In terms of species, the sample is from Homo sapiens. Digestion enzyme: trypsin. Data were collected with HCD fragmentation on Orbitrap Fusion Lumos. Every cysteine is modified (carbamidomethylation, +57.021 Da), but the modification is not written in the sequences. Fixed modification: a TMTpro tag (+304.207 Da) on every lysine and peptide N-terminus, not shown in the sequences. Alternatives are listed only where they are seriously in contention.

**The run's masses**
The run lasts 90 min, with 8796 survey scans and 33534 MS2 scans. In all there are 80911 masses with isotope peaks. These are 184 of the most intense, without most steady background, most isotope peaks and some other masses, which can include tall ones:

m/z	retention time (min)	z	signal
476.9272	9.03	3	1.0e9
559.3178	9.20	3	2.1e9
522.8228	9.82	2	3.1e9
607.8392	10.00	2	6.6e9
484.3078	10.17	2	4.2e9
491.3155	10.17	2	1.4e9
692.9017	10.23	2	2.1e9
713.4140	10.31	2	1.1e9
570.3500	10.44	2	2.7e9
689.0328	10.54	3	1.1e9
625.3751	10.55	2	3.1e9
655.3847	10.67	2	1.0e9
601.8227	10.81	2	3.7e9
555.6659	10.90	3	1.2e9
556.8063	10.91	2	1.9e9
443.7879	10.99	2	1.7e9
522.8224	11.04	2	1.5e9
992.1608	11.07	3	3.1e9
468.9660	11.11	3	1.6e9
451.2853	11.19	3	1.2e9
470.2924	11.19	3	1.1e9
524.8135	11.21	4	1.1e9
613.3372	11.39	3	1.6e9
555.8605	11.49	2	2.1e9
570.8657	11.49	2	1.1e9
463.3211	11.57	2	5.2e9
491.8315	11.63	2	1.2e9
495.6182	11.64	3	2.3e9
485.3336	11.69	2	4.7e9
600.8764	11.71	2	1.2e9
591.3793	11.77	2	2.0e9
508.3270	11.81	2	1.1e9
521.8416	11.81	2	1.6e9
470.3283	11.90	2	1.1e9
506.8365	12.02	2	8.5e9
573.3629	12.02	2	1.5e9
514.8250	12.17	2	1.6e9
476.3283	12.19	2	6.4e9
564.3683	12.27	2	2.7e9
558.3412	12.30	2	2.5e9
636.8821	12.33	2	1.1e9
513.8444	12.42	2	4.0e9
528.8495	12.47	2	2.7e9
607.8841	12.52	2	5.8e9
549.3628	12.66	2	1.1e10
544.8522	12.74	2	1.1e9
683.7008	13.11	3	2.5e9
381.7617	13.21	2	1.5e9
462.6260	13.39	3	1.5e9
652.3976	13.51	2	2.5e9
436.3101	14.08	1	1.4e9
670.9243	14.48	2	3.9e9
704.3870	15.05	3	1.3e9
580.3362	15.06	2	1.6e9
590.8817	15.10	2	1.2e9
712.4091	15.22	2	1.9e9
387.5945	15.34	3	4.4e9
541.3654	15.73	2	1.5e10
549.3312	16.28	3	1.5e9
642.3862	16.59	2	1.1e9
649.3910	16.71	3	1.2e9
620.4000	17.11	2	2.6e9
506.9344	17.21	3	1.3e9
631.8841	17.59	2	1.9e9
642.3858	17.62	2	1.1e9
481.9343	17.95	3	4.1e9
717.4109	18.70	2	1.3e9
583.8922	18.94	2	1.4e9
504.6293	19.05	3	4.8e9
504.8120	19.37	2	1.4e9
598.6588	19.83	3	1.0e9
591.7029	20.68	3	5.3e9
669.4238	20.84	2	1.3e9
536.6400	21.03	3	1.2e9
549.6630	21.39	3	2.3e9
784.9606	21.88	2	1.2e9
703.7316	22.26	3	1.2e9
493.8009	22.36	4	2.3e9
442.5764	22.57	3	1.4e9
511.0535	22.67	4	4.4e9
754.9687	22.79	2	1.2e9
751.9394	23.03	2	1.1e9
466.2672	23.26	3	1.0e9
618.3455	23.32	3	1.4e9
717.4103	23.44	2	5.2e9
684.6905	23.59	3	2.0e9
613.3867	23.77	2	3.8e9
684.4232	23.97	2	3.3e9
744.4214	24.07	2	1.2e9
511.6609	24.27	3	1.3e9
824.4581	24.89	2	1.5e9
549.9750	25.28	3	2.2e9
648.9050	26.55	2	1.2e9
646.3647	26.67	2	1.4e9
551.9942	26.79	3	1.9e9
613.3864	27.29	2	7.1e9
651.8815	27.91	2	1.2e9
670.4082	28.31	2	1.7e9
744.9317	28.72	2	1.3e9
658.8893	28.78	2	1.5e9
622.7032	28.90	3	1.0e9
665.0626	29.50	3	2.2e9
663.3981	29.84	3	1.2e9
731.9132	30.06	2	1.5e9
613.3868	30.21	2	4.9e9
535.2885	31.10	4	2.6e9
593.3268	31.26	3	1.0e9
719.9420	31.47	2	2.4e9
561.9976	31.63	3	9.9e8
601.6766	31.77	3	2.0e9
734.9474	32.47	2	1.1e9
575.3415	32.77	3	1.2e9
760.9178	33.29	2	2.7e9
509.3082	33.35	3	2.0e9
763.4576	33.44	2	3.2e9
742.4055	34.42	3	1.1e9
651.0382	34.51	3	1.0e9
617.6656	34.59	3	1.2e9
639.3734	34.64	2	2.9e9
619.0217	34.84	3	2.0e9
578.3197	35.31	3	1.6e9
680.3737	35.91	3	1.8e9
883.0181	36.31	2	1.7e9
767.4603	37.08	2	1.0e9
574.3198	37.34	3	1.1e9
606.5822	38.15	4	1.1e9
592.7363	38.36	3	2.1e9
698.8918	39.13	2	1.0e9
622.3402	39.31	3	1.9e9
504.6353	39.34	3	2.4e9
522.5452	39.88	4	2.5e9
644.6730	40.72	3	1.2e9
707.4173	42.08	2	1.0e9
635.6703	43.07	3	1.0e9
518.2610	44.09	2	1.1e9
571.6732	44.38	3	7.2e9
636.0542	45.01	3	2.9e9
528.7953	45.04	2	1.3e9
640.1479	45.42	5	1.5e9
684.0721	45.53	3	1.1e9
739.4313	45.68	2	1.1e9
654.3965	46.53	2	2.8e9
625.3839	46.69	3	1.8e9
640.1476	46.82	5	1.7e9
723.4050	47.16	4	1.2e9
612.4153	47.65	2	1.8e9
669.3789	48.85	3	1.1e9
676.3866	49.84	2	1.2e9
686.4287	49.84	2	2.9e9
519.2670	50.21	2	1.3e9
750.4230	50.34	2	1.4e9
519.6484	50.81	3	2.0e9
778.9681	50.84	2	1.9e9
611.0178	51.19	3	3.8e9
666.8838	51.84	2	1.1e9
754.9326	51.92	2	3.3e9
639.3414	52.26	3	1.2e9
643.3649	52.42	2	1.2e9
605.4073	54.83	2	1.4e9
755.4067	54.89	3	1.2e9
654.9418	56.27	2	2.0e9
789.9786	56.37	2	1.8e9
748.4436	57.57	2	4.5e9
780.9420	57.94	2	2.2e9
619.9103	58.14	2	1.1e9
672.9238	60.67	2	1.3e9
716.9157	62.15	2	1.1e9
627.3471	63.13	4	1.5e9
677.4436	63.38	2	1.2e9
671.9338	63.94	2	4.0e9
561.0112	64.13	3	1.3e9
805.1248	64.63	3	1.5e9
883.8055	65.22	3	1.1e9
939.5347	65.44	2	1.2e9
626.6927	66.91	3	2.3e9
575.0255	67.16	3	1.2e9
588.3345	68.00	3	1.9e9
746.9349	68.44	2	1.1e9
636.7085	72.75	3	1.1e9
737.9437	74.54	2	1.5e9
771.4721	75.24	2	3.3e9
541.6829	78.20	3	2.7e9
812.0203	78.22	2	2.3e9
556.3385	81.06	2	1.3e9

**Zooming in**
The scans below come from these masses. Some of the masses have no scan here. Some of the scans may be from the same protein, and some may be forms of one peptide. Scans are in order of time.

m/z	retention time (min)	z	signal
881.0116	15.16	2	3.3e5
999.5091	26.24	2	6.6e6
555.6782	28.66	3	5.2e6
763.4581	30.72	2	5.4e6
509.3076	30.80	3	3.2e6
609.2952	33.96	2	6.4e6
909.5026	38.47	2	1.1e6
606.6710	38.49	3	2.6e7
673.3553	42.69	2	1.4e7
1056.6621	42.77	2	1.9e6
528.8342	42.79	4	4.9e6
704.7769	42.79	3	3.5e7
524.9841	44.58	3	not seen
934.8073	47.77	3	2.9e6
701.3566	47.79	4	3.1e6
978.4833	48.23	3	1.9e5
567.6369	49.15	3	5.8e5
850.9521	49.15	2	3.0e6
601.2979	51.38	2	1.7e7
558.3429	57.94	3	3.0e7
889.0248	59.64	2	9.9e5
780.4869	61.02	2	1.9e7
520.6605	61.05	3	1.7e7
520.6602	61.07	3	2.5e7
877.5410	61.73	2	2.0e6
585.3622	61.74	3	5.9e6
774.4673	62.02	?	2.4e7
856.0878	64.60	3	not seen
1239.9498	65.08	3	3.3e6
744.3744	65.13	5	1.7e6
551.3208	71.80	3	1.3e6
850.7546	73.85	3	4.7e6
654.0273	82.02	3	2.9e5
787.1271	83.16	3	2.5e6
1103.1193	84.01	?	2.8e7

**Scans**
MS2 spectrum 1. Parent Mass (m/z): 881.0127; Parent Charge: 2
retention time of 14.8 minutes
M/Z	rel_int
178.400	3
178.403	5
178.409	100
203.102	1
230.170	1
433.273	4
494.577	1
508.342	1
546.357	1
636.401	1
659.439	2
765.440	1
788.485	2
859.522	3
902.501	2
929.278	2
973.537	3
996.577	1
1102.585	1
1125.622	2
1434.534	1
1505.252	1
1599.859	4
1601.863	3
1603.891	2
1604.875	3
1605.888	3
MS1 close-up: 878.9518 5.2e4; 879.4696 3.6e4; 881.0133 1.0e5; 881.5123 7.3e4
Best hit: QLIEAHEQGK
Assignment confidence: confident
Marked peaks:
* 433.273 = b(1)
* 508.342 = y(2)
* 546.357 = b(2)
* 636.401 = y(3)
* 659.439 = b(3)
* 765.440 = y(4)
* 788.485 = b(4)
* 859.522 = b(5)
* 902.501 = y(5)
* 973.537 = y(6)
* 996.577 = b(6)
* 1102.585 = y(7)
* 1125.622 = b(7)

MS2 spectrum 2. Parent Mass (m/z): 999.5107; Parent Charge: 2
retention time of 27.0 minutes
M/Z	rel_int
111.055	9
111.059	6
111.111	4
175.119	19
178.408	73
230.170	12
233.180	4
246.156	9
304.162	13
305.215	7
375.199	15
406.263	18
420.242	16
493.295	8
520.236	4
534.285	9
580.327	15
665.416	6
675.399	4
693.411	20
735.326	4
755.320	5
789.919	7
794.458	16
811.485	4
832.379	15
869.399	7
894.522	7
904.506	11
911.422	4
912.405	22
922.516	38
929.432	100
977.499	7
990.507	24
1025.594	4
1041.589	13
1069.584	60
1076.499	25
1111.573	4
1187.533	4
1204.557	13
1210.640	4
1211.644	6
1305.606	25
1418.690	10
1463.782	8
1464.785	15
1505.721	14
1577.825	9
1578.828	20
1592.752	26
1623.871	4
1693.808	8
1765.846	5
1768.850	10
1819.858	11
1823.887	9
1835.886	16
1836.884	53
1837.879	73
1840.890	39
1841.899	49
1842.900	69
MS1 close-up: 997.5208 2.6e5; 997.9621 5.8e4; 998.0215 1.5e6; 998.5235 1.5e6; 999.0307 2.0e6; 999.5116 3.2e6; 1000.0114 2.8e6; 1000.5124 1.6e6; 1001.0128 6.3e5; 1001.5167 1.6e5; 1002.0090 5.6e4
Best hit: TSSLTQFPPSQSEER
Assignment confidence: confident
Marked peaks:
* 175.119 = y(1)
* 304.162 = y(2)
* 305.215 = cleaved tag
* 406.263 = b(1)
* 493.295 = b(2)
* 520.236 = y(4)
* 580.327 = b(3)
* 665.416 = a(4)
* 675.399 = b(4)-H2O
* 693.411 = b(4)
* 735.326 = y(6)
* 794.458 = b(5)
* 832.379 = y(7)
* 894.522 = a(6)
* 904.506 = b(6)-H2O
* 911.422 = y(8)-H2O
* 912.405 = y(8)-NH3
* 922.516 = b(6)
* 929.432 = y(8)
* 990.507 = prec-H2O(2+)
* 1041.589 = a(7)
* 1069.584 = b(7)
* 1076.499 = y(9)
* 1187.533 = y(10)-NH3
* 1204.557 = y(10)
* 1305.606 = y(11)
* 1418.690 = y(12)
* 1505.721 = y(13)
* 1592.752 = y(14)
* 1823.887 = b(14)

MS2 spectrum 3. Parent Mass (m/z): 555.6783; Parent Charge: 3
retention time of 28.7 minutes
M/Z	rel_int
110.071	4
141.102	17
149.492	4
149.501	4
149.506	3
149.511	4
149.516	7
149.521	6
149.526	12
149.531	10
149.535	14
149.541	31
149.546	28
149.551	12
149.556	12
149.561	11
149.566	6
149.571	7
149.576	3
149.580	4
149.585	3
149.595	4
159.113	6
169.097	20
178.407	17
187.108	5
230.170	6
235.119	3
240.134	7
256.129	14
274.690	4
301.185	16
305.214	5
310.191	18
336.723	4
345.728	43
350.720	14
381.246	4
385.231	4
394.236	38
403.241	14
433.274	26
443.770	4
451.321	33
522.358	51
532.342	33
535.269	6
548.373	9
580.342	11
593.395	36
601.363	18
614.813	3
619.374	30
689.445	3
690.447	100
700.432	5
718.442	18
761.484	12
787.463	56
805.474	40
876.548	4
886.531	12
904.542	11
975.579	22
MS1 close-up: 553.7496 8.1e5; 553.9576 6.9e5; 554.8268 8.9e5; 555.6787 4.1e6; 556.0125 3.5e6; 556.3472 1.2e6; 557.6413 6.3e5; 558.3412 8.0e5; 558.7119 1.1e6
Best hit: QVSVSVAPAAK
Assignment confidence: confident
Marked peaks:
* 141.102 = internal AP-CO
* 159.113 = internal VS-CO
* 169.097 = internal AP
* 187.108 = internal VS
* 240.134 = internal APA
* 305.214 = cleaved tag
* 345.728 = y(4)(2+)
* 381.246 = y(5)(2+)
* 433.274 = b(1)
* 451.321 = y(1)
* 522.358 = y(2)
* 532.342 = b(2)
* 593.395 = y(3)
* 601.363 = b(3)-H2O
* 619.374 = b(3)
* 690.447 = y(4)
* 700.432 = b(4)-H2O
* 718.442 = b(4)
* 761.484 = y(5)
* 787.463 = b(5)-H2O
* 805.474 = b(5)
* 876.548 = a(6)
* 886.531 = b(6)-H2O
* 904.542 = b(6)
* 975.579 = b(7)

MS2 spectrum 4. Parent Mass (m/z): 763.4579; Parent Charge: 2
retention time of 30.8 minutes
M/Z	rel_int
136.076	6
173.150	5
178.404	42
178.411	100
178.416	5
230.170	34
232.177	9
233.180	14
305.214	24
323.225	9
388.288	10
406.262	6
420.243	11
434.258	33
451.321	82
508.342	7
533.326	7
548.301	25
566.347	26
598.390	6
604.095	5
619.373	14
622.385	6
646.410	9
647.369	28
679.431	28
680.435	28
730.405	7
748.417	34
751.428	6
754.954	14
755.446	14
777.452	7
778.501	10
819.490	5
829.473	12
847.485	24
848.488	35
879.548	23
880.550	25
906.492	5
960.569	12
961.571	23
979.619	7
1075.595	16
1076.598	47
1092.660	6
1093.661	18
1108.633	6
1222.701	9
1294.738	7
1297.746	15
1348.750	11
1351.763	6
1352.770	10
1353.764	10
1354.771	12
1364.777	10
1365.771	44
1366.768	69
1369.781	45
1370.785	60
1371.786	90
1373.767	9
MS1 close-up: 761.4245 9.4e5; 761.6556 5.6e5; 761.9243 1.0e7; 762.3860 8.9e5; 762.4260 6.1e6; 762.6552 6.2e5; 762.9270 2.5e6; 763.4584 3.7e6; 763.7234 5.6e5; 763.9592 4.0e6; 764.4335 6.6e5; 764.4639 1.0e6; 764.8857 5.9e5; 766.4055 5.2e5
Best hit: ENVTVLDK
Assignment confidence: confident
Marked peaks:
* 305.214 = cleaved tag
* 406.262 = a(1)
* 434.258 = b(1)
* 451.321 = y(1)
* 548.301 = b(2)
* 566.347 = y(2)
* 619.373 = a(3)
* 647.369 = b(3)
* 679.431 = y(3)
* 730.405 = b(4)-H2O
* 748.417 = b(4)
* 778.501 = y(4)
* 819.490 = a(5)
* 829.473 = b(5)-H2O
* 847.485 = b(5)
* 879.548 = y(5)
* 880.550 = y(5) M+1
* 960.569 = b(6)
* 1075.595 = b(7)
* 1092.660 = y(7)

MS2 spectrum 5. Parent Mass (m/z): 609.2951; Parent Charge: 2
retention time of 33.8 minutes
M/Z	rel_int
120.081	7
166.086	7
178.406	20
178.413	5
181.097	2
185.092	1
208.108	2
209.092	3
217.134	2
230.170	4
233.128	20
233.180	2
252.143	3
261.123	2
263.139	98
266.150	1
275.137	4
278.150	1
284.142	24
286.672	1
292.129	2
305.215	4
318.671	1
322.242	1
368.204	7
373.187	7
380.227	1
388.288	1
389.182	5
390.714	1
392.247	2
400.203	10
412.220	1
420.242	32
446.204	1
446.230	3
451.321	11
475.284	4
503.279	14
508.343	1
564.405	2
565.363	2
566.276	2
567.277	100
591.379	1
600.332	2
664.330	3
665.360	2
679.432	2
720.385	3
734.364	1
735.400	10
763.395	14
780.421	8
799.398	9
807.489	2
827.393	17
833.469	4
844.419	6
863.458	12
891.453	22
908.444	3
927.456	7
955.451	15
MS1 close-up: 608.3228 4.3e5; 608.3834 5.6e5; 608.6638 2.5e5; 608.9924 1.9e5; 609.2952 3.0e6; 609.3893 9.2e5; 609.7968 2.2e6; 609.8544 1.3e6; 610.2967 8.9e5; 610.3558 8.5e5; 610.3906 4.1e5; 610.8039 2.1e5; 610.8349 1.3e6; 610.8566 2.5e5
Best hit: DM(ox)PYQPF
Assignment confidence: confident
Marked peaks:
* 120.081 = Imm-F
* 166.086 = y(1)
* 233.128 = internal PY-CO
* 261.123 = internal PY
* 263.139 = y(2)
* 292.129 = internal YQ
* 305.215 = cleaved tag
* 373.187 = y(3)-H2O
* 389.182 = internal PYQ
* 392.247 = a(1)
* 420.242 = b(1)
* 503.279 = b(2)-CH4SO
* 567.277 = b(2)
* 600.332 = b(3)-CH4SO
* 664.330 = b(3)
* 763.395 = b(4)-CH4SO
* 799.398 = a(4)
* 827.393 = b(4)
* 891.453 = b(5)-CH4SO
* 927.456 = a(5)
* 955.451 = b(5)

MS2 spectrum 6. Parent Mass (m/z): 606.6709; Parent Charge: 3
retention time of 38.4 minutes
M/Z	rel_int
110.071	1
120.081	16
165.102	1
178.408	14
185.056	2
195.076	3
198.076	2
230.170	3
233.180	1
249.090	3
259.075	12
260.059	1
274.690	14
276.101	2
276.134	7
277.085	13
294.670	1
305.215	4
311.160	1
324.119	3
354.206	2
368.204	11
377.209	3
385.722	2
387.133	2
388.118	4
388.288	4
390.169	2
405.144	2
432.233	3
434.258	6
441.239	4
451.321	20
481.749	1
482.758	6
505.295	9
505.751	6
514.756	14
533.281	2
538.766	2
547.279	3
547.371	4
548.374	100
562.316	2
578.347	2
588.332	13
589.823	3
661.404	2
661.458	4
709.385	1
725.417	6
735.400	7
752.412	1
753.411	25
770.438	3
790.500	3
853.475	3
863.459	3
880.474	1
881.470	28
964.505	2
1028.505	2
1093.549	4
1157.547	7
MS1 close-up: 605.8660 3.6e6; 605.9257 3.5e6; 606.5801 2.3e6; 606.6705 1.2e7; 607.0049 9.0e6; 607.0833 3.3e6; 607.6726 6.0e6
Best hit: EATFQM(ox)ELPK
Assignment confidence: confident
Marked peaks:
* 120.081 = Imm-F
* 249.090 = internal M(ox)E-CO
* 259.075 = internal M(ox)E-H2O
* 274.690 = y(2)(2+)
* 276.101 = internal QM(ox)
* 276.134 = internal FQ
* 277.085 = internal M(ox)E
* 305.215 = cleaved tag
* 387.133 = internal QM(ox)E-H2O
* 390.169 = internal M(ox)EL
* 405.144 = internal QM(ox)E
* 434.258 = b(1)
* 451.321 = y(1)
* 505.295 = b(2)
* 548.374 = y(2)
* 578.347 = a(3)
* 588.332 = b(3)-H2O
* 661.458 = y(3)
* 725.417 = a(4)
* 735.400 = b(4)-H2O
* 753.411 = b(4)
* 790.500 = y(4)
* 853.475 = a(5)
* 863.459 = b(5)-H2O
* 881.470 = b(5)
* 964.505 = b(6)-CH4SO
* 1028.505 = b(6)
* 1093.549 = b(7)-CH4SO
* 1157.547 = b(7)

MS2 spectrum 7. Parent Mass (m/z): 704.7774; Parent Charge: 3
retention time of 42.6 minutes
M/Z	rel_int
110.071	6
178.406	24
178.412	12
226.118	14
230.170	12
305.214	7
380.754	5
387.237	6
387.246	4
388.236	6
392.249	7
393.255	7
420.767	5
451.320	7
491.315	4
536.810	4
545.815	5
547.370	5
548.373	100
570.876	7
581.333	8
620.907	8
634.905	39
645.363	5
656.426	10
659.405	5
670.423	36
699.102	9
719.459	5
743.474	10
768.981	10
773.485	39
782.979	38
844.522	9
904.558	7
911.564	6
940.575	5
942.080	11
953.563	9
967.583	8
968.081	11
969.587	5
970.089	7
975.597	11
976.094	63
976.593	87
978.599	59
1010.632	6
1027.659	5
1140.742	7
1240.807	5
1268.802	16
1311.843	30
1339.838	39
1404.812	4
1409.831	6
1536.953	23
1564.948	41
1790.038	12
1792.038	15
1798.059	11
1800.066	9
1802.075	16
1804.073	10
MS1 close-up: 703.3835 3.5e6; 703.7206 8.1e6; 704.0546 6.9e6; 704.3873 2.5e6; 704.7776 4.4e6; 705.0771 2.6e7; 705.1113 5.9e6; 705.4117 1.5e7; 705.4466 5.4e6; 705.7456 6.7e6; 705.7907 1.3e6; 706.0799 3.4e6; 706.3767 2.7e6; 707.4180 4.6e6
Best hit: SVLRPAVLQAPQPK
Assignment confidence: confident
Marked peaks:
* 226.118 = internal PQ
* 305.214 = cleaved tag
* 380.754 = b(4)(2+)
* 387.246 = y(4)(2+)
* 392.249 = b(1)
* 420.767 = b(5)-NH3(2+)
* 451.320 = y(1)
* 491.315 = b(2)
* 548.373 = y(2)
* 570.876 = b(8)(2+)
* 634.905 = b(9)(2+)
* 659.405 = y(3)-NH3
* 670.423 = b(10)(2+)
* 699.102 = prec-NH3(3+)
* 743.474 = b(4)-NH3
* 773.485 = y(4)
* 782.979 = b(12)(2+)
* 844.522 = y(5)
* 911.564 = b(6)-NH3
* 1010.632 = b(7)-NH3
* 1027.659 = b(7)
* 1140.742 = b(8)
* 1240.807 = a(9)
* 1268.802 = b(9)
* 1311.843 = a(10)
* 1339.838 = b(10)
* 1536.953 = a(12)
* 1564.948 = b(12)

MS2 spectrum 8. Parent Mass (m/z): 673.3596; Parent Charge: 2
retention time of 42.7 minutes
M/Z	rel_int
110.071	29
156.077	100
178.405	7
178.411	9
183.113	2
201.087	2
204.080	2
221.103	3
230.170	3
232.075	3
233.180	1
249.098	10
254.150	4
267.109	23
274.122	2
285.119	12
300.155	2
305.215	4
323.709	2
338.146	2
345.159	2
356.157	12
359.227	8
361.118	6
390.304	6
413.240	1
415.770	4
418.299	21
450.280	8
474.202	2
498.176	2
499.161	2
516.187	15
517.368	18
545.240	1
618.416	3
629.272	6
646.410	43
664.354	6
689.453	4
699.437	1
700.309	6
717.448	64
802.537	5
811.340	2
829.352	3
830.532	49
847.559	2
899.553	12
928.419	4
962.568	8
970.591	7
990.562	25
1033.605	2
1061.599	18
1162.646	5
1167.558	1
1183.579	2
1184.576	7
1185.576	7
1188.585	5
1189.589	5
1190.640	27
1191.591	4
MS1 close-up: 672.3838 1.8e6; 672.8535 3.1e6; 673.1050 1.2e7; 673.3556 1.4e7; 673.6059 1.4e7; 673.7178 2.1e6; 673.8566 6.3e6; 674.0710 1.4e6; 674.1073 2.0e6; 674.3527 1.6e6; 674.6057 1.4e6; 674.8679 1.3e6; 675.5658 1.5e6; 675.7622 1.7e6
Best hit: LVEALCAEH
Assignment confidence: confident
Marked peaks:
* 110.071 = Imm-H
* 156.077 = y(1)
* 201.087 = internal EA
* 204.080 = internal CA-CO
* 232.075 = internal CA
* 267.109 = y(2)-H2O
* 274.122 = internal LC
* 285.119 = y(2)
* 300.155 = internal VEA
* 305.215 = cleaved tag
* 338.146 = y(3)-H2O
* 345.159 = internal ALC
* 356.157 = y(3)
* 361.118 = internal CAE
* 390.304 = a(1)
* 413.240 = internal VEAL
* 418.299 = b(1)
* 474.202 = internal EALC
* 498.176 = y(4)-H2O
* 516.187 = y(4)
* 517.368 = b(2)
* 618.416 = a(3)
* 629.272 = y(5)
* 646.410 = b(3)
* 664.354 = prec-H2O(2+)
* 689.453 = a(4)
* 699.437 = b(4)-H2O
* 700.309 = y(6)
* 717.448 = b(4)
* 802.537 = a(5)
* 811.340 = y(7)-H2O
* 829.352 = y(7)
* 830.532 = b(5)
* 928.419 = y(8)
* 962.568 = a(6)
* 990.562 = b(6)
* 1033.605 = a(7)
* 1061.599 = b(7)
* 1162.646 = a(8)
* 1190.640 = b(8)

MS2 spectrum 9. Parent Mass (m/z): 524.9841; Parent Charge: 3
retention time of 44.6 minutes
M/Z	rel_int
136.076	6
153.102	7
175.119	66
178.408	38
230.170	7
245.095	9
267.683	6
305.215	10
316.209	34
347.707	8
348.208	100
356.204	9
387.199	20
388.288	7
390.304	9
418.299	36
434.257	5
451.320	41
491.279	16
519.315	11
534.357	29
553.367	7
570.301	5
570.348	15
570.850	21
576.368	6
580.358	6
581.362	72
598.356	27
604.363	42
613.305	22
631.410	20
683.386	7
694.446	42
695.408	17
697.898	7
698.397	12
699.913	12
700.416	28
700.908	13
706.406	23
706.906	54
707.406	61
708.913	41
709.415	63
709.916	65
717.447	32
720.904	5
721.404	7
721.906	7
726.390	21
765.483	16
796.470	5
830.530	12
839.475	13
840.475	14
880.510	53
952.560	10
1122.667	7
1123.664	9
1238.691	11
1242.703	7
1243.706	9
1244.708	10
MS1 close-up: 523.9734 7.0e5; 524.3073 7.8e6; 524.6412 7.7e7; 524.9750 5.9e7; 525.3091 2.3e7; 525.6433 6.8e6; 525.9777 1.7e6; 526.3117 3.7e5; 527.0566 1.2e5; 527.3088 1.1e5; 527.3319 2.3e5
Best hit: EGLLLLSRPDR
Assignment confidence: confident
Marked peaks:
* 175.119 = y(1)
* 305.215 = cleaved tag
* 387.199 = y(3)
* 434.257 = b(1)
* 491.279 = b(2)
* 570.348 = y(10)(2+)
* 570.850 = y(10)(2+) M+1
* 576.368 = a(3)
* 604.363 = b(3)
* 613.305 = y(5)-NH3
* 699.913 = b(10)(2+)
* 717.447 = b(4)
* 726.390 = y(6)-NH3
* 830.530 = b(5)
* 839.475 = y(7)-NH3
* 840.475 = y(7)-NH3 M+1
* 952.560 = y(8)-NH3
* 1122.667 = y(10)-NH3
* 1123.664 = y(10)-NH3 M+1

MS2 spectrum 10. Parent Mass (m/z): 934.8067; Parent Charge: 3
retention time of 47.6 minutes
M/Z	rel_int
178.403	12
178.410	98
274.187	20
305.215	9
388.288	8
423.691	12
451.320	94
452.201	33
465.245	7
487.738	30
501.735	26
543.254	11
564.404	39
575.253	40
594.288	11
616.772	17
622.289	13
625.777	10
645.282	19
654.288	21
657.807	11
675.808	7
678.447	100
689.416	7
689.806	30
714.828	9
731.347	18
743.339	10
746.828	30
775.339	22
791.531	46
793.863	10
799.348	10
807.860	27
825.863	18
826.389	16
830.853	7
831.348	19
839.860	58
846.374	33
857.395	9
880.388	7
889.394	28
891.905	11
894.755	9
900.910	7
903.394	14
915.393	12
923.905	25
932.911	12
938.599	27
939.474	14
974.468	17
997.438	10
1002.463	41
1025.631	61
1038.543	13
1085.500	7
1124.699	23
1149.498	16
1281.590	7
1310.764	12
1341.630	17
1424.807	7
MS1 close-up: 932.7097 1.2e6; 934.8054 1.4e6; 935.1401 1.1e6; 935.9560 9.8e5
Best hit: CEHDGVM(ox)TGANGEVSFINIK
Assignment confidence: confident
Marked peaks:
* 305.215 = cleaved tag
* 423.691 = b(4)(2+)
* 451.320 = y(1)
* 452.201 = b(5)(2+)
* 465.245 = b(1)
* 501.735 = b(6)(2+)
* 564.404 = y(2)
* 575.253 = b(7)(2+)
* 594.288 = b(2)
* 616.772 = b(8)-H2O(2+)
* 625.777 = b(8)(2+)
* 645.282 = b(9)-H2O(2+)
* 654.288 = b(9)(2+)
* 678.447 = y(3)
* 689.806 = b(10)(2+)
* 731.347 = b(3)
* 746.828 = b(11)(2+)
* 775.339 = b(12)(2+)
* 791.531 = y(4)
* 830.853 = b(13)-H2O(2+)
* 831.348 = b(13)-NH3(2+)
* 839.860 = b(13)(2+)
* 846.374 = b(4)
* 880.388 = b(14)-H2O(2+)
* 889.394 = b(14)(2+)
* 903.394 = b(5)
* 923.905 = b(15)-H2O(2+)
* 932.911 = b(15)(2+)
* 938.599 = y(5)
* 974.468 = a(6)
* 997.438 = b(16)-H2O(2+)
* 1002.463 = b(6)
* 1025.631 = y(6)
* 1085.500 = b(7)-CH4SO
* 1124.699 = y(7)
* 1149.498 = b(7)
* 1310.764 = y(9)
* 1424.807 = y(10)

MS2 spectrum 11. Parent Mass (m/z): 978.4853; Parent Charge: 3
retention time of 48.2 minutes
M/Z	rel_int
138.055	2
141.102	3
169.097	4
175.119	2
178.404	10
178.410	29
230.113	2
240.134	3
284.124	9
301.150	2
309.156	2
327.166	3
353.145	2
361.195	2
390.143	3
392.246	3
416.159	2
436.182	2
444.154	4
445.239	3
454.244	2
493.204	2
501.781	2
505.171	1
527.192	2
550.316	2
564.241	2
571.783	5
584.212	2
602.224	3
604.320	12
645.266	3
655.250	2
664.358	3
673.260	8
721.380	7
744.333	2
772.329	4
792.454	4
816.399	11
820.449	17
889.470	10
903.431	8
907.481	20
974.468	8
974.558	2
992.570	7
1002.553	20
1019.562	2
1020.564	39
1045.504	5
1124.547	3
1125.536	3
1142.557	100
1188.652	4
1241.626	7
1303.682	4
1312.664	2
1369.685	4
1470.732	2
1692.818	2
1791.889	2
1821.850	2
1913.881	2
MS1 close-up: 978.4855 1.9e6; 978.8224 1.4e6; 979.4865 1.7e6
Best hit: SGTNGVSLPADCTGAVPAASPDTAAWR
Assignment confidence: confident
Marked peaks:
* 141.102 = internal PA-CO
* 169.097 = internal PA
* 175.119 = y(1)
* 230.113 = internal TGA
* 240.134 = internal PAA
* 284.124 = internal PAD
* 327.166 = internal PAAS
* 361.195 = y(2)
* 390.143 = internal CTGA
* 392.246 = b(1)
* 444.154 = internal PADC
* 550.316 = b(3)
* 571.783 = y(11)(2+)
* 602.224 = internal PADCTG
* 604.320 = y(5)
* 664.358 = b(4)
* 721.380 = b(5)
* 792.454 = a(6)
* 816.399 = y(7)
* 820.449 = b(6)
* 889.470 = b(7)-H2O
* 903.431 = y(8)
* 907.481 = b(7)
* 974.468 = y(9)
* 992.570 = a(8)
* 1002.553 = b(8)-H2O
* 1020.564 = b(8)
* 1045.504 = y(10)
* 1124.547 = y(11)-H2O
* 1125.536 = y(11)-NH3
* 1142.557 = y(11)
* 1188.652 = b(10)
* 1241.626 = y(12)
* 1303.682 = b(11)
* 1312.664 = y(13)
* 1369.685 = y(14)
* 1470.732 = y(15)
* 1692.818 = b(15)
* 1791.889 = b(16)
* 1913.881 = y(19)

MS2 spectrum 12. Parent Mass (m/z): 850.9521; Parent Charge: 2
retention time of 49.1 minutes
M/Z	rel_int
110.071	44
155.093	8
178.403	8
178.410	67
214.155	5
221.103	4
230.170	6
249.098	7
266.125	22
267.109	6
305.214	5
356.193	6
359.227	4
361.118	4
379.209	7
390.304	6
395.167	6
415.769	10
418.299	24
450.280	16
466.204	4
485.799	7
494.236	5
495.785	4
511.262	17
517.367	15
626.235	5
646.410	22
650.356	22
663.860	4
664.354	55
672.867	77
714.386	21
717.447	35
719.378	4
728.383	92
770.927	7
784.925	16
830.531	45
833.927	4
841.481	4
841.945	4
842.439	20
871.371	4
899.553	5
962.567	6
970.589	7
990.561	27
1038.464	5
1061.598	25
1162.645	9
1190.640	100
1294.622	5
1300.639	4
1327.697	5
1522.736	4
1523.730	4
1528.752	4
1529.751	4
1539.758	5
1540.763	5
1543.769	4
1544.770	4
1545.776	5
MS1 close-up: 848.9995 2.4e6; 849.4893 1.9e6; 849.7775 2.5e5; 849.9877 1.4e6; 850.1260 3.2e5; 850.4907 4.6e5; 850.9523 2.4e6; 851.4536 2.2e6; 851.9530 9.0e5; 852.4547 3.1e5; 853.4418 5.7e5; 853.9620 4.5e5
Compared with scan 8, this peptide measures about 355.18 Da heavier. Recurring here: scan 8's b(1), b(2), b(3), b(4), b(5), b(6), b(7) and b(8). Shifted by that mass: scan 8's y(1) to 511.262 (y(4) here), y(4) to 871.371 (y(7) here).
Best hit: LVEALCAEHQIN
Assignment confidence: confident
Marked peaks:
* 110.071 = Imm-H
* 249.098 = internal EH-H2O
* 266.125 = internal HQ
* 267.109 = internal EH
* 305.214 = cleaved tag
* 356.193 = y(3)-H2O
* 361.118 = internal CAE
* 379.209 = internal HQI
* 390.304 = a(1)
* 395.167 = internal EHQ
* 418.299 = b(1)
* 466.204 = internal AEHQ
* 494.236 = y(4)-NH3
* 511.262 = y(4)
* 517.367 = b(2)
* 646.410 = b(3)
* 664.354 = b(9)(2+)
* 717.447 = b(4)
* 719.378 = b(10)-H2O(2+)
* 728.383 = b(10)(2+)
* 784.925 = b(11)(2+)
* 830.531 = b(5)
* 841.945 = prec-H2O(2+)
* 842.439 = prec-NH3(2+)
* 871.371 = y(7)
* 962.567 = a(6)
* 990.561 = b(6)
* 1038.464 = y(9)-NH3
* 1061.598 = b(7)
* 1162.645 = a(8)
* 1190.640 = b(8)
* 1327.697 = b(9)

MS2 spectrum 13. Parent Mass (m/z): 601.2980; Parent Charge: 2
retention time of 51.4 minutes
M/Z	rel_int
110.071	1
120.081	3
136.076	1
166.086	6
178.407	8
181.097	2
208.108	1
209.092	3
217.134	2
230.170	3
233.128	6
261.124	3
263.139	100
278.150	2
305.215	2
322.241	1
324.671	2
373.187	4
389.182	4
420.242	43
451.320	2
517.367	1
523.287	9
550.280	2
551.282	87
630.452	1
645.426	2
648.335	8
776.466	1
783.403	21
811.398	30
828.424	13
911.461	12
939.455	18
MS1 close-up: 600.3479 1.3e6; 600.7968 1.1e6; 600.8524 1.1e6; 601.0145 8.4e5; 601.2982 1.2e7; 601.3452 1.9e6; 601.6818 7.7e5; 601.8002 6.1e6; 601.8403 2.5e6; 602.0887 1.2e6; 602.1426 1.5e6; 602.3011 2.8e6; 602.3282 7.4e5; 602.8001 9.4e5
Compared with scan 5, the neutral mass is about 15.99 Da lighter. Shared peaks include that scan's b(1), y(1) and y(2). Shifted by that mass: that scan's b(2) to 551.282, b(3) to 648.335, b(4) to 811.398, b(5) to 939.455.
Best hit: DMPYQPF
Assignment confidence: confident
Marked peaks:
* 120.081 = Imm-F
* 136.076 = Imm-Y
* 166.086 = y(1)
* 233.128 = internal PY-CO
* 261.124 = internal PY
* 263.139 = y(2)
* 305.215 = cleaved tag
* 373.187 = y(3)-H2O
* 389.182 = internal PYQ
* 420.242 = b(1)
* 523.287 = a(2)
* 551.282 = b(2)
* 648.335 = b(3)
* 783.403 = a(4)
* 811.398 = b(4)
* 911.461 = a(5)
* 939.455 = b(5)

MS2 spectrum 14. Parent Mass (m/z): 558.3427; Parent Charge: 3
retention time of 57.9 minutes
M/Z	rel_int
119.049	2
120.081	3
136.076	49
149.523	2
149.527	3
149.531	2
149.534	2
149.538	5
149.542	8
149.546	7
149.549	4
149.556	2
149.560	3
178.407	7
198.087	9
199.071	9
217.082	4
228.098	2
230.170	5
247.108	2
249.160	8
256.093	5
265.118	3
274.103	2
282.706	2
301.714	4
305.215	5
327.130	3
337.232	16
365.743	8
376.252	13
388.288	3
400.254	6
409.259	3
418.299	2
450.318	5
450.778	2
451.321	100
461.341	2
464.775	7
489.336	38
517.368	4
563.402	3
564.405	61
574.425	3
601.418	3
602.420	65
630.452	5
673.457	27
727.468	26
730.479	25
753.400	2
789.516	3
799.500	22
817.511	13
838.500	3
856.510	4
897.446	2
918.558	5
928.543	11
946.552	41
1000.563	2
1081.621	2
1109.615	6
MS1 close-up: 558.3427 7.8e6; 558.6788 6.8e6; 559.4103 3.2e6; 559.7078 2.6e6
Best hit: ALLAGSEYLK
Assignment confidence: confident
Marked peaks:
* 136.076 = Imm-Y
* 199.071 = internal SE-H2O
* 217.082 = internal SE
* 256.093 = internal GSE-H2O
* 274.103 = internal GSE
* 282.706 = y(2)(2+)
* 305.215 = cleaved tag
* 376.252 = b(1)
* 451.321 = y(1)
* 461.341 = a(2)
* 489.336 = b(2)
* 564.405 = y(2)
* 574.425 = a(3)
* 602.420 = b(3)
* 673.457 = b(4)
* 727.468 = y(3)
* 730.479 = b(5)
* 789.516 = a(6)
* 799.500 = b(6)-H2O
* 817.511 = b(6)
* 838.500 = y(4)-H2O
* 856.510 = y(4)
* 918.558 = a(7)
* 928.543 = b(7)-H2O
* 946.552 = b(7)
* 1000.563 = y(6)
* 1081.621 = a(8)
* 1109.615 = b(8)

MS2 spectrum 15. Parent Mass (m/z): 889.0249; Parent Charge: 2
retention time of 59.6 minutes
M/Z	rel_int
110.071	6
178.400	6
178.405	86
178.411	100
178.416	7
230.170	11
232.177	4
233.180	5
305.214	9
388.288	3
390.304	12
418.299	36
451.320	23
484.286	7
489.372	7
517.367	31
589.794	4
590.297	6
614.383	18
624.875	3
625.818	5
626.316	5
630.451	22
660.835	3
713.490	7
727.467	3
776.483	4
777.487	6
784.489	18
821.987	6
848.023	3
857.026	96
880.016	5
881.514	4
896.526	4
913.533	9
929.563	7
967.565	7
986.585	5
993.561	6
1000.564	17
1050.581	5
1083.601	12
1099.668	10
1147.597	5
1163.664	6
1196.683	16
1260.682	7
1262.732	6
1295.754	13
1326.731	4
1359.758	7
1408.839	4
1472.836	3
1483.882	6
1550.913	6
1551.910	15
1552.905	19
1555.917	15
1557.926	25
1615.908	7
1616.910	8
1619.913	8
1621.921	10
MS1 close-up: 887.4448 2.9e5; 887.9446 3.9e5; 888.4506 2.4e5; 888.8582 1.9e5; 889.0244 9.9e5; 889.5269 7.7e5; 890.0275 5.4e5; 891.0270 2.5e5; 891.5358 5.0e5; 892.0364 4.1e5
Best hit: LVLM(ox)SEGLYK
Assignment confidence: confident
Marked peaks:
* 305.214 = cleaved tag
* 390.304 = a(1)
* 418.299 = b(1)
* 451.320 = y(1)
* 489.372 = a(2)
* 517.367 = b(2)
* 614.383 = y(2)
* 630.451 = b(3)
* 713.490 = b(4)-CH4SO
* 727.467 = y(3)
* 777.487 = b(4)
* 784.489 = y(4)
* 857.026 = prec-CH4SO(2+)
* 880.016 = prec-H2O(2+)
* 913.533 = y(5)
* 929.563 = b(6)-CH4SO
* 986.585 = b(7)-CH4SO
* 993.561 = b(6)
* 1000.564 = y(6)
* 1050.581 = b(7)
* 1083.601 = y(7)-CH4SO
* 1099.668 = b(8)-CH4SO
* 1147.597 = y(7)
* 1163.664 = b(8)
* 1196.683 = y(8)-CH4SO
* 1260.682 = y(8)
* 1262.732 = b(9)-CH4SO
* 1295.754 = y(9)-CH4SO
* 1326.731 = b(9)
* 1359.758 = y(9)

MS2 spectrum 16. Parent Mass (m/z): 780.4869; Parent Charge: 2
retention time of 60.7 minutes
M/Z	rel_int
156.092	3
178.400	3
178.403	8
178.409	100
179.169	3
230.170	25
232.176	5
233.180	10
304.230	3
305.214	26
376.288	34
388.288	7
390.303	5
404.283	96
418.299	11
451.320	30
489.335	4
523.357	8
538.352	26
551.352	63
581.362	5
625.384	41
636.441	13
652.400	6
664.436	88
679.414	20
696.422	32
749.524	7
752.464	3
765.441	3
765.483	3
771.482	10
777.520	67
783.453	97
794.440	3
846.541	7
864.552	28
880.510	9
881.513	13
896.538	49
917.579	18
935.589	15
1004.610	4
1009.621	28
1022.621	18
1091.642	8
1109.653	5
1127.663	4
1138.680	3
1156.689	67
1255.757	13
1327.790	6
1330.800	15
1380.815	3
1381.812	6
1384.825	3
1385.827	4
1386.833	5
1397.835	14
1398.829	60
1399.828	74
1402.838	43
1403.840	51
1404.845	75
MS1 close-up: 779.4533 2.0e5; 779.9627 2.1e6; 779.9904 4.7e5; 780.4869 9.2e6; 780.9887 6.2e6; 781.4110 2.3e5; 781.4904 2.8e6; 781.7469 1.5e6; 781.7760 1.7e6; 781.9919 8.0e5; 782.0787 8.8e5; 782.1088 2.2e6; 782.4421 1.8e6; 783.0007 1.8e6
Best hit: VFLISASSK
Assignment confidence: confident
Marked peaks:
* 305.214 = cleaved tag
* 376.288 = a(1)
* 404.283 = b(1)
* 451.320 = y(1)
* 523.357 = a(2)
* 538.352 = y(2)
* 551.352 = b(2)
* 625.384 = y(3)
* 636.441 = a(3)
* 664.436 = b(3)
* 696.422 = y(4)
* 749.524 = a(4)
* 765.441 = y(5)-H2O
* 771.482 = prec-H2O(2+)
* 777.520 = b(4)
* 783.453 = y(5)
* 846.541 = b(5)-H2O
* 864.552 = b(5)
* 896.538 = y(6)
* 917.579 = b(6)-H2O
* 935.589 = b(6)
* 1004.610 = b(7)-H2O
* 1009.621 = y(7)
* 1022.621 = b(7)
* 1091.642 = b(8)-H2O
* 1109.653 = b(8)
* 1138.680 = y(8)-H2O
* 1156.689 = y(8)
Likely interfering peptide: LYLADPMK/2 at m/z 779.96, with b(2) 581.362, y(3) 679.414, b(4) 765.483, y(4) 794.440, b(5) 880.510

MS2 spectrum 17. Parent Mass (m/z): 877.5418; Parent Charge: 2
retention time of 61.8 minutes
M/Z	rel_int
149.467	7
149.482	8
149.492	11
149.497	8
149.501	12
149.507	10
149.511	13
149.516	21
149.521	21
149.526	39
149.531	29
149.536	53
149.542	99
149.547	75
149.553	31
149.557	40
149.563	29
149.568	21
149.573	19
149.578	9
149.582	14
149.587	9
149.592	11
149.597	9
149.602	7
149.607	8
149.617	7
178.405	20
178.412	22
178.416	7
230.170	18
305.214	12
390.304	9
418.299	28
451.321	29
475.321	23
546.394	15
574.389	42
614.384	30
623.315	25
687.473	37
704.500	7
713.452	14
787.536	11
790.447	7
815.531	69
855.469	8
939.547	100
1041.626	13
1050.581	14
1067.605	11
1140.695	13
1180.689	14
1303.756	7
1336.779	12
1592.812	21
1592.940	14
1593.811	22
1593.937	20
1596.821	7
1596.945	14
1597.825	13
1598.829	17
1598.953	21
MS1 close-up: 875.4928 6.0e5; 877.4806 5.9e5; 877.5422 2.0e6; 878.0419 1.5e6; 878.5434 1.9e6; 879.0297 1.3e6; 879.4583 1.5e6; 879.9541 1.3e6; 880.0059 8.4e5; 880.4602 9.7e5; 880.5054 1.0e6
Best hit: LGVLQPEVYK
Assignment confidence: confident
Marked peaks:
* 305.214 = cleaved tag
* 390.304 = a(1)
* 418.299 = b(1)
* 451.321 = y(1)
* 475.321 = b(2)
* 546.394 = a(3)
* 574.389 = b(3)
* 614.384 = y(2)
* 687.473 = b(4)
* 713.452 = y(3)
* 787.536 = a(5)
* 815.531 = b(5)
* 939.547 = y(5)
* 1041.626 = b(7)
* 1050.581 = y(6)-NH3
* 1067.605 = y(6)
* 1140.695 = b(8)
* 1180.689 = y(7)
* 1303.756 = b(9)
* 1336.779 = y(9)

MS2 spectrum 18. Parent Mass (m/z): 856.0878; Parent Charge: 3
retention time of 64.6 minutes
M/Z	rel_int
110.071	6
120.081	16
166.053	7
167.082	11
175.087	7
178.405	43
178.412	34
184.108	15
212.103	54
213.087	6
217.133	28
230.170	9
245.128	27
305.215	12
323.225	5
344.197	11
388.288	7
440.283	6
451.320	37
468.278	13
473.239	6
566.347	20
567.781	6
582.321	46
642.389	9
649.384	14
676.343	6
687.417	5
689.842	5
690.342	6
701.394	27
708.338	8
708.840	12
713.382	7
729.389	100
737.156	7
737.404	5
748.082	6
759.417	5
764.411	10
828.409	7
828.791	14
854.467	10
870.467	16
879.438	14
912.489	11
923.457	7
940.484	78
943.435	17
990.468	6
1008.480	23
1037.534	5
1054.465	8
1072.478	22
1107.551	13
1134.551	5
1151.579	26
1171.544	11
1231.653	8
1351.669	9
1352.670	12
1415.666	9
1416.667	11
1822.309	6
Best hit: YNFPNPNPFVEDDM(ox)DK
Assignment confidence: confident
Marked peaks:
* 120.081 = Imm-F
* 184.108 = internal PN-CO
* 212.103 = internal PN
* 217.133 = internal FP-CO
* 245.128 = internal FP
* 305.215 = cleaved tag
* 344.197 = internal PFV
* 440.283 = a(1)
* 451.320 = y(1)
* 468.278 = b(1)
* 473.239 = internal PFVE
* 566.347 = y(2)
* 582.321 = b(2)
* 649.384 = y(3)-CH4SO
* 676.343 = y(9)-CH4SO(2+)
* 701.394 = a(3)
* 708.338 = y(9)(2+)
* 708.840 = y(9)(2+) M+1
* 713.382 = y(3)
* 729.389 = b(3)
* 764.411 = y(4)-CH4SO
* 828.409 = y(4)
* 879.438 = y(5)-CH4SO
* 912.489 = a(5)
* 923.457 = b(5)-NH3
* 940.484 = b(5)
* 943.435 = y(5)
* 1008.480 = y(6)-CH4SO
* 1037.534 = b(6)
* 1054.465 = y(6)-H2O
* 1072.478 = y(6)
* 1107.551 = y(7)-CH4SO
* 1134.551 = b(7)-NH3
* 1151.579 = b(7)
* 1171.544 = y(7)
* 1351.669 = y(9)-CH4SO
* 1352.670 = y(9)-CH4SO M+1
* 1415.666 = y(9)
* 1416.667 = y(9) M+1

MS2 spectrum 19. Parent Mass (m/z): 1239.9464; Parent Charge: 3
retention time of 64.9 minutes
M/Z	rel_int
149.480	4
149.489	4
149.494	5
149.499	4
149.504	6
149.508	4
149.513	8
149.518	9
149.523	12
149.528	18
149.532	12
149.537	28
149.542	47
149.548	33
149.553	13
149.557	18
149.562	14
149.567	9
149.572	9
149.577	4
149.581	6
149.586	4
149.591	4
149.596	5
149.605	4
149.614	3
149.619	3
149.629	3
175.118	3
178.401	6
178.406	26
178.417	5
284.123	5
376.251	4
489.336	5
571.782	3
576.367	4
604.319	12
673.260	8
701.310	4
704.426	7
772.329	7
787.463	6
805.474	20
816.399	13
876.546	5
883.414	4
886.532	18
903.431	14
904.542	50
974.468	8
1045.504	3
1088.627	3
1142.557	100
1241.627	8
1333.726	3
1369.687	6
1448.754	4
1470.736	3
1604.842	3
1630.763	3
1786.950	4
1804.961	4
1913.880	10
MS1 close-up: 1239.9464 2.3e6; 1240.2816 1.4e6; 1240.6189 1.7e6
Against scan 11, this peptide measures about 784.38 Da heavier. Recurring here: that scan's y(9), y(10), y(11), y(11)(2+), y(12), y(14), y(15) and y(19). Moved by the same mass: scan 11's b(4) to 1448.754 (b(12) here), b(6) to 1604.842 (b(14) here), b(8) to 1804.961 (b(16) here).
Best hit: ALSQTVPSSGTN(deam)GVSLPADCTGAVPAASPDTAAWR
Assignment confidence: confident
Marked peaks:
* 175.118 = y(1)
* 284.123 = internal PAD
* 376.251 = b(1)
* 489.336 = b(2)
* 571.782 = y(11)(2+)
* 576.367 = b(3)
* 604.319 = y(5)
* 704.426 = b(4)
* 787.463 = b(5)-H2O
* 805.474 = b(5)
* 816.399 = y(7)
* 876.546 = a(6)
* 886.532 = b(6)-H2O
* 903.431 = y(8)
* 904.542 = b(6)
* 974.468 = y(9)
* 1045.504 = y(10)
* 1088.627 = b(8)
* 1142.557 = y(11)
* 1241.627 = y(12)
* 1333.726 = b(11)
* 1369.687 = y(14)
* 1448.754 = b(12)
* 1470.736 = y(15)
* 1604.842 = b(14)
* 1630.763 = y(16)
* 1786.950 = b(16)-H2O
* 1804.961 = b(16)
* 1913.880 = y(19)

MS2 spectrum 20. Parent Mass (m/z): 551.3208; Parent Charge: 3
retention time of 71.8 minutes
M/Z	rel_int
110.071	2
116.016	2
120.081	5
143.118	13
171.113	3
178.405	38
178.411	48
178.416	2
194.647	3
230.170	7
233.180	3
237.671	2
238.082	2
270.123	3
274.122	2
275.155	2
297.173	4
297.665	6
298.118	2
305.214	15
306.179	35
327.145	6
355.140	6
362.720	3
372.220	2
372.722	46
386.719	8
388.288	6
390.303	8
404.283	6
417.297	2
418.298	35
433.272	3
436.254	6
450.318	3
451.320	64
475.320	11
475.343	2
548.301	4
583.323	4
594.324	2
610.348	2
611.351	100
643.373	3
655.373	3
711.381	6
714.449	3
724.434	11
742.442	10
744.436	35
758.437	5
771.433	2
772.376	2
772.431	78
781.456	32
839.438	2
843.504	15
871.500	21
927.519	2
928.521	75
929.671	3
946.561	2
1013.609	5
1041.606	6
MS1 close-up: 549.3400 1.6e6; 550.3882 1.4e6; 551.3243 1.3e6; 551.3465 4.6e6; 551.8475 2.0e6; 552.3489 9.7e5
Best hit: LGE(-h2o)WVGLCK
Assignment confidence: probable
Marked peaks:
* 143.118 = internal GL-CO
* 171.113 = internal GL
* 270.123 = internal E(-h2o)W-CO
* 274.122 = internal LC
* 297.665 = y(2)-NH3(2+)
* 298.118 = internal E(-h2o)W
* 305.214 = cleaved tag
* 306.179 = y(2)(2+)
* 355.140 = internal GE(-h2o)W
* 362.720 = y(3)(2+)
* 390.303 = a(1)
* 418.298 = b(1)
* 451.320 = y(1)
* 475.320 = b(2)
* 594.324 = y(2)-NH3
* 611.351 = y(2)
* 724.434 = y(3)
* 744.436 = a(4)
* 772.431 = b(4)
* 781.456 = y(4)
* 843.504 = a(5)
* 871.500 = b(5)
* 928.521 = b(6)
* 1013.609 = a(7)
* 1041.606 = b(7)

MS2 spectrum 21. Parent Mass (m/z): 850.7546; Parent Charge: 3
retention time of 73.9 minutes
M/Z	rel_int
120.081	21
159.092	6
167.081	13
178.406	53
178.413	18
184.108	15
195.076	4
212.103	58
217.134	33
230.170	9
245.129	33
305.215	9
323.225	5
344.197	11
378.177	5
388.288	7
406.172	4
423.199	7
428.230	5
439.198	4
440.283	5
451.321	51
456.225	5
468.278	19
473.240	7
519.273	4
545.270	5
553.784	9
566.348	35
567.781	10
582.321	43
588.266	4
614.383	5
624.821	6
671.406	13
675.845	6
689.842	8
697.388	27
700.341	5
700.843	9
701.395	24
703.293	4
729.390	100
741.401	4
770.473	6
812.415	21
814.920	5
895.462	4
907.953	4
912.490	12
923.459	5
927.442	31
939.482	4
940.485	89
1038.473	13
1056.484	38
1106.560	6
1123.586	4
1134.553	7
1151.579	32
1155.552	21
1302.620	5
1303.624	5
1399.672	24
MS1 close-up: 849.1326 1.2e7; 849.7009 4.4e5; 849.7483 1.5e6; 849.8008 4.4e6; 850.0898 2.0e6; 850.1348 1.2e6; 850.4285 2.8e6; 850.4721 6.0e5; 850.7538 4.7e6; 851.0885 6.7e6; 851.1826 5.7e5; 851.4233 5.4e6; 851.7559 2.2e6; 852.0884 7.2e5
Compared with scan 18, this peptide measures about 16.00 Da lighter. The peaks in common include that scan's b(1), b(2), b(3), b(5), b(7), y(1) and y(2). Shifted by that mass: that scan's y(3) to 697.388, y(4) to 812.415, y(5) to 927.442, y(6) to 1056.484, y(7) to 1155.552.
Best hit: YNFPNPNPFVEDDMDK
Assignment confidence: confident
Marked peaks:
* 120.081 = Imm-F
* 184.108 = internal PN-CO
* 212.103 = internal PN
* 217.134 = internal FP-CO
* 245.129 = internal FP
* 305.215 = cleaved tag
* 344.197 = internal PFV
* 423.199 = internal PNPN
* 440.283 = a(1)
* 451.321 = y(1)
* 456.225 = internal FPNP
* 468.278 = b(1)
* 473.240 = internal PFVE
* 566.348 = y(2)
* 582.321 = b(2)
* 588.266 = internal PFVED
* 697.388 = y(3)
* 700.341 = y(9)(2+)
* 701.395 = a(3)
* 703.293 = internal PFVEDD
* 729.390 = b(3)
* 812.415 = y(4)
* 912.490 = a(5)
* 923.459 = b(5)-NH3
* 927.442 = y(5)
* 940.485 = b(5)
* 1038.473 = y(6)-H2O
* 1056.484 = y(6)
* 1123.586 = a(7)
* 1134.553 = b(7)-NH3
* 1151.579 = b(7)
* 1155.552 = y(7)
* 1302.620 = y(8)
* 1303.624 = y(8) M+1
* 1399.672 = y(9)

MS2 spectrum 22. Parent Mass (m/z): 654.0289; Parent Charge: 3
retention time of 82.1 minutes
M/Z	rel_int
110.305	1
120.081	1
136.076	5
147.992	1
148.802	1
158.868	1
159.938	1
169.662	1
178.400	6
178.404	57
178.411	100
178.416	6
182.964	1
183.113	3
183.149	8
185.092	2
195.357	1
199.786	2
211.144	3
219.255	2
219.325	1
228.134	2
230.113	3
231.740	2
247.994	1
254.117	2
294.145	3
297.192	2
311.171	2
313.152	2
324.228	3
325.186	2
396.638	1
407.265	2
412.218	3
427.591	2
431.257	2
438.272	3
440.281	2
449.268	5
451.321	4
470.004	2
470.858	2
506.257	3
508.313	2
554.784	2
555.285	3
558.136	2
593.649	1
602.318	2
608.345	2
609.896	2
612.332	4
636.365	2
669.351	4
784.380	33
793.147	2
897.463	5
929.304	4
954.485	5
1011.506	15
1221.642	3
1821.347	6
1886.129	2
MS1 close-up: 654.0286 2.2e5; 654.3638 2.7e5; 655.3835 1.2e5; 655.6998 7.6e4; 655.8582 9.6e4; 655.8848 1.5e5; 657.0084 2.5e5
Best hit: unassigned

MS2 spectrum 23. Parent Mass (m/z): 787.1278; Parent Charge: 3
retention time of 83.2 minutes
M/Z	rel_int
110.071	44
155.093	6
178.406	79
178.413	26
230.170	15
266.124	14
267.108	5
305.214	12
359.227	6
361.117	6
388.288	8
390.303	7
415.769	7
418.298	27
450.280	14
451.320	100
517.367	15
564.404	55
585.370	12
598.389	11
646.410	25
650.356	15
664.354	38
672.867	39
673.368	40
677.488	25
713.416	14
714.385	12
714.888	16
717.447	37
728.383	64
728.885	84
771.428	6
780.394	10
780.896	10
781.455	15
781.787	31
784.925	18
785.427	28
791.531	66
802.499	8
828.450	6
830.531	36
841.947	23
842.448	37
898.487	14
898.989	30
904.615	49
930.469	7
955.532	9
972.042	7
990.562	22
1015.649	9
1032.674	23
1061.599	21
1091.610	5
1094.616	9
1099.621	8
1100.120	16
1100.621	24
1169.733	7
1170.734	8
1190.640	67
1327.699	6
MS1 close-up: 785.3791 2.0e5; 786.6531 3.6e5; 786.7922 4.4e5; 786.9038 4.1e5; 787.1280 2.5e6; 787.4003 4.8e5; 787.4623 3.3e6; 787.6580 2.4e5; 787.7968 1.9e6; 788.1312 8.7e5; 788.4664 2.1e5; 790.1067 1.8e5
Compared with scan 12, the neutral mass is about 658.47 Da heavier. Shared peaks include that scan's b(5), b(6), b(7), b(8), b(9), b(9)(2+), b(10)(2+) and b(11)(2+). Moved by the same mass: that scan's y(4) to 1169.733 (y(7) here).
Best hit: LVEALCAEHQINLIK
Assignment confidence: confident
Marked peaks:
* 110.071 = Imm-H
* 266.124 = internal HQ
* 267.108 = internal EH
* 305.214 = cleaved tag
* 361.117 = internal CAE
* 390.303 = a(1)
* 418.298 = b(1)
* 451.320 = y(1)
* 517.367 = b(2)
* 564.404 = y(2)
* 585.370 = y(7)(2+)
* 646.410 = b(3)
* 664.354 = b(9)(2+)
* 677.488 = y(3)
* 717.447 = b(4)
* 728.383 = b(10)(2+)
* 728.885 = b(10)(2+) M+1
* 781.455 = prec-NH3(3+)
* 781.787 = prec-NH3(3+) M+1
* 784.925 = b(11)(2+)
* 785.427 = b(11)(2+) M+1
* 791.531 = y(4)
* 830.531 = b(5)
* 841.947 = b(12)(2+)
* 842.448 = b(12)(2+) M+1
* 898.487 = b(13)(2+)
* 898.989 = b(13)(2+) M+1
* 904.615 = y(5)
* 990.562 = b(6)
* 1015.649 = y(6)-NH3
* 1032.674 = y(6)
* 1061.599 = b(7)
* 1169.733 = y(7)
* 1170.734 = y(7) M+1
* 1190.640 = b(8)
* 1327.699 = b(9)

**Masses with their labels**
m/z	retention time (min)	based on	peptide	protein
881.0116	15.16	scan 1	QLIEAHEQGK	ELP3
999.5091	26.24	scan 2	TSSLTQFPPSQSEER	RANBP3
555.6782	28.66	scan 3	QVSVSVAPAAK	ITIH4 of Bos taurus, a contaminant
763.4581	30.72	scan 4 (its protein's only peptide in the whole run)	ENVTVLDK	NCAPG2 (rests on one peptide)
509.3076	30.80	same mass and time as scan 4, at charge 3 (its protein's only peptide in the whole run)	ENVTVLDK	NCAPG2 (rests on one peptide)
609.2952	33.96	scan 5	DM(ox)PYQPF	EIF3D
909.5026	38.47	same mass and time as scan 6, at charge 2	EATFQM(ox)ELPK	ITIH4 of Bos taurus, a contaminant
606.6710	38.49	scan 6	EATFQM(ox)ELPK	ITIH4 of Bos taurus, a contaminant
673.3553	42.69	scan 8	LVEALCAEH	RPS12
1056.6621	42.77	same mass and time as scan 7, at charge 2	SVLRPAVLQAPQPK	RANBP3
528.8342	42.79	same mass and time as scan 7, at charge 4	SVLRPAVLQAPQPK	RANBP3
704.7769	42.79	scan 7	SVLRPAVLQAPQPK	RANBP3
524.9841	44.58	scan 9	EGLLLLSRPDR	ITIH4 of Bos taurus, a contaminant
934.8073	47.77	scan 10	CEHDGVM(ox)TGANGEVSFINIK	EIF3D
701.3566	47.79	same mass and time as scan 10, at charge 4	CEHDGVM(ox)TGANGEVSFINIK	EIF3D
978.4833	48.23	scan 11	SGTNGVSLPADCTGAVPAASPDTAAWR	RANBP3
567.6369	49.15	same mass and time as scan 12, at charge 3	LVEALCAEHQIN	RPS12
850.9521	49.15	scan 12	LVEALCAEHQIN	RPS12
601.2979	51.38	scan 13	DMPYQPF	EIF3D
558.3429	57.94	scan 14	ALLAGSEYLK	EIF3D
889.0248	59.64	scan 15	LVLM(ox)SEGLYK	TAB1
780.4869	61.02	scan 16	VFLISASSK	RANBP3
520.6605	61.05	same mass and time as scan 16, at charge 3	VFLISASSK	RANBP3
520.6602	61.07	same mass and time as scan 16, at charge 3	VFLISASSK	RANBP3
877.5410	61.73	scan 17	LGVLQPEVYK	BRCA1
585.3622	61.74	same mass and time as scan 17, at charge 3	LGVLQPEVYK	BRCA1
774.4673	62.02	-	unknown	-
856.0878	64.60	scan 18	YNFPNPNPFVEDDM(ox)DK	EIF3D
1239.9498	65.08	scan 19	ALSQTVPSSGTN(deam)GVSLPADCTGAVPAASPDTAAWR	RANBP3
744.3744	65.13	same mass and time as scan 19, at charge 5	ALSQTVPSSGTN(deam)GVSLPADCTGAVPAASPDTAAWR	RANBP3
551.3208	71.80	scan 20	LGE(-h2o)WVGLCK	RPS12
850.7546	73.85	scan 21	YNFPNPNPFVEDDMDK	EIF3D
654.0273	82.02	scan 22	unknown	-
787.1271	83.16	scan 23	LVEALCAEHQINLIK	RPS12
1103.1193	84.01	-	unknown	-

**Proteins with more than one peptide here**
- Scans 2, 7, 11, 16 and 19: 5 peptides of Ran-binding protein 3 (RANBP3, Q9H6Z4). These scans cover residues 124-138, 170-218 and 487-495 of its 567 residues.
- Scans 3, 6 and 9: 3 peptides of Inter-alpha-trypsin inhibitor heavy chain H4 (ITIH4, Q3T052, Bos taurus), a common contaminant. These scans cover residues 67-76, 130-140 and 818-828 of its 916 residues.
- Scans 5, 10, 13, 14, 18 and 21: 4 peptides of Eukaryotic translation initiation factor 3 subunit D (EIF3D, O15371). These scans cover residues 27-33, 335-350, 375-394 and 439-448 of its 548 residues.
- Scans 8, 12, 20 and 23: 4 peptides of Small ribosomal subunit protein eS12 (RPS12, P25398). These scans cover residues 64-78 and 85-93 of its 132 residues.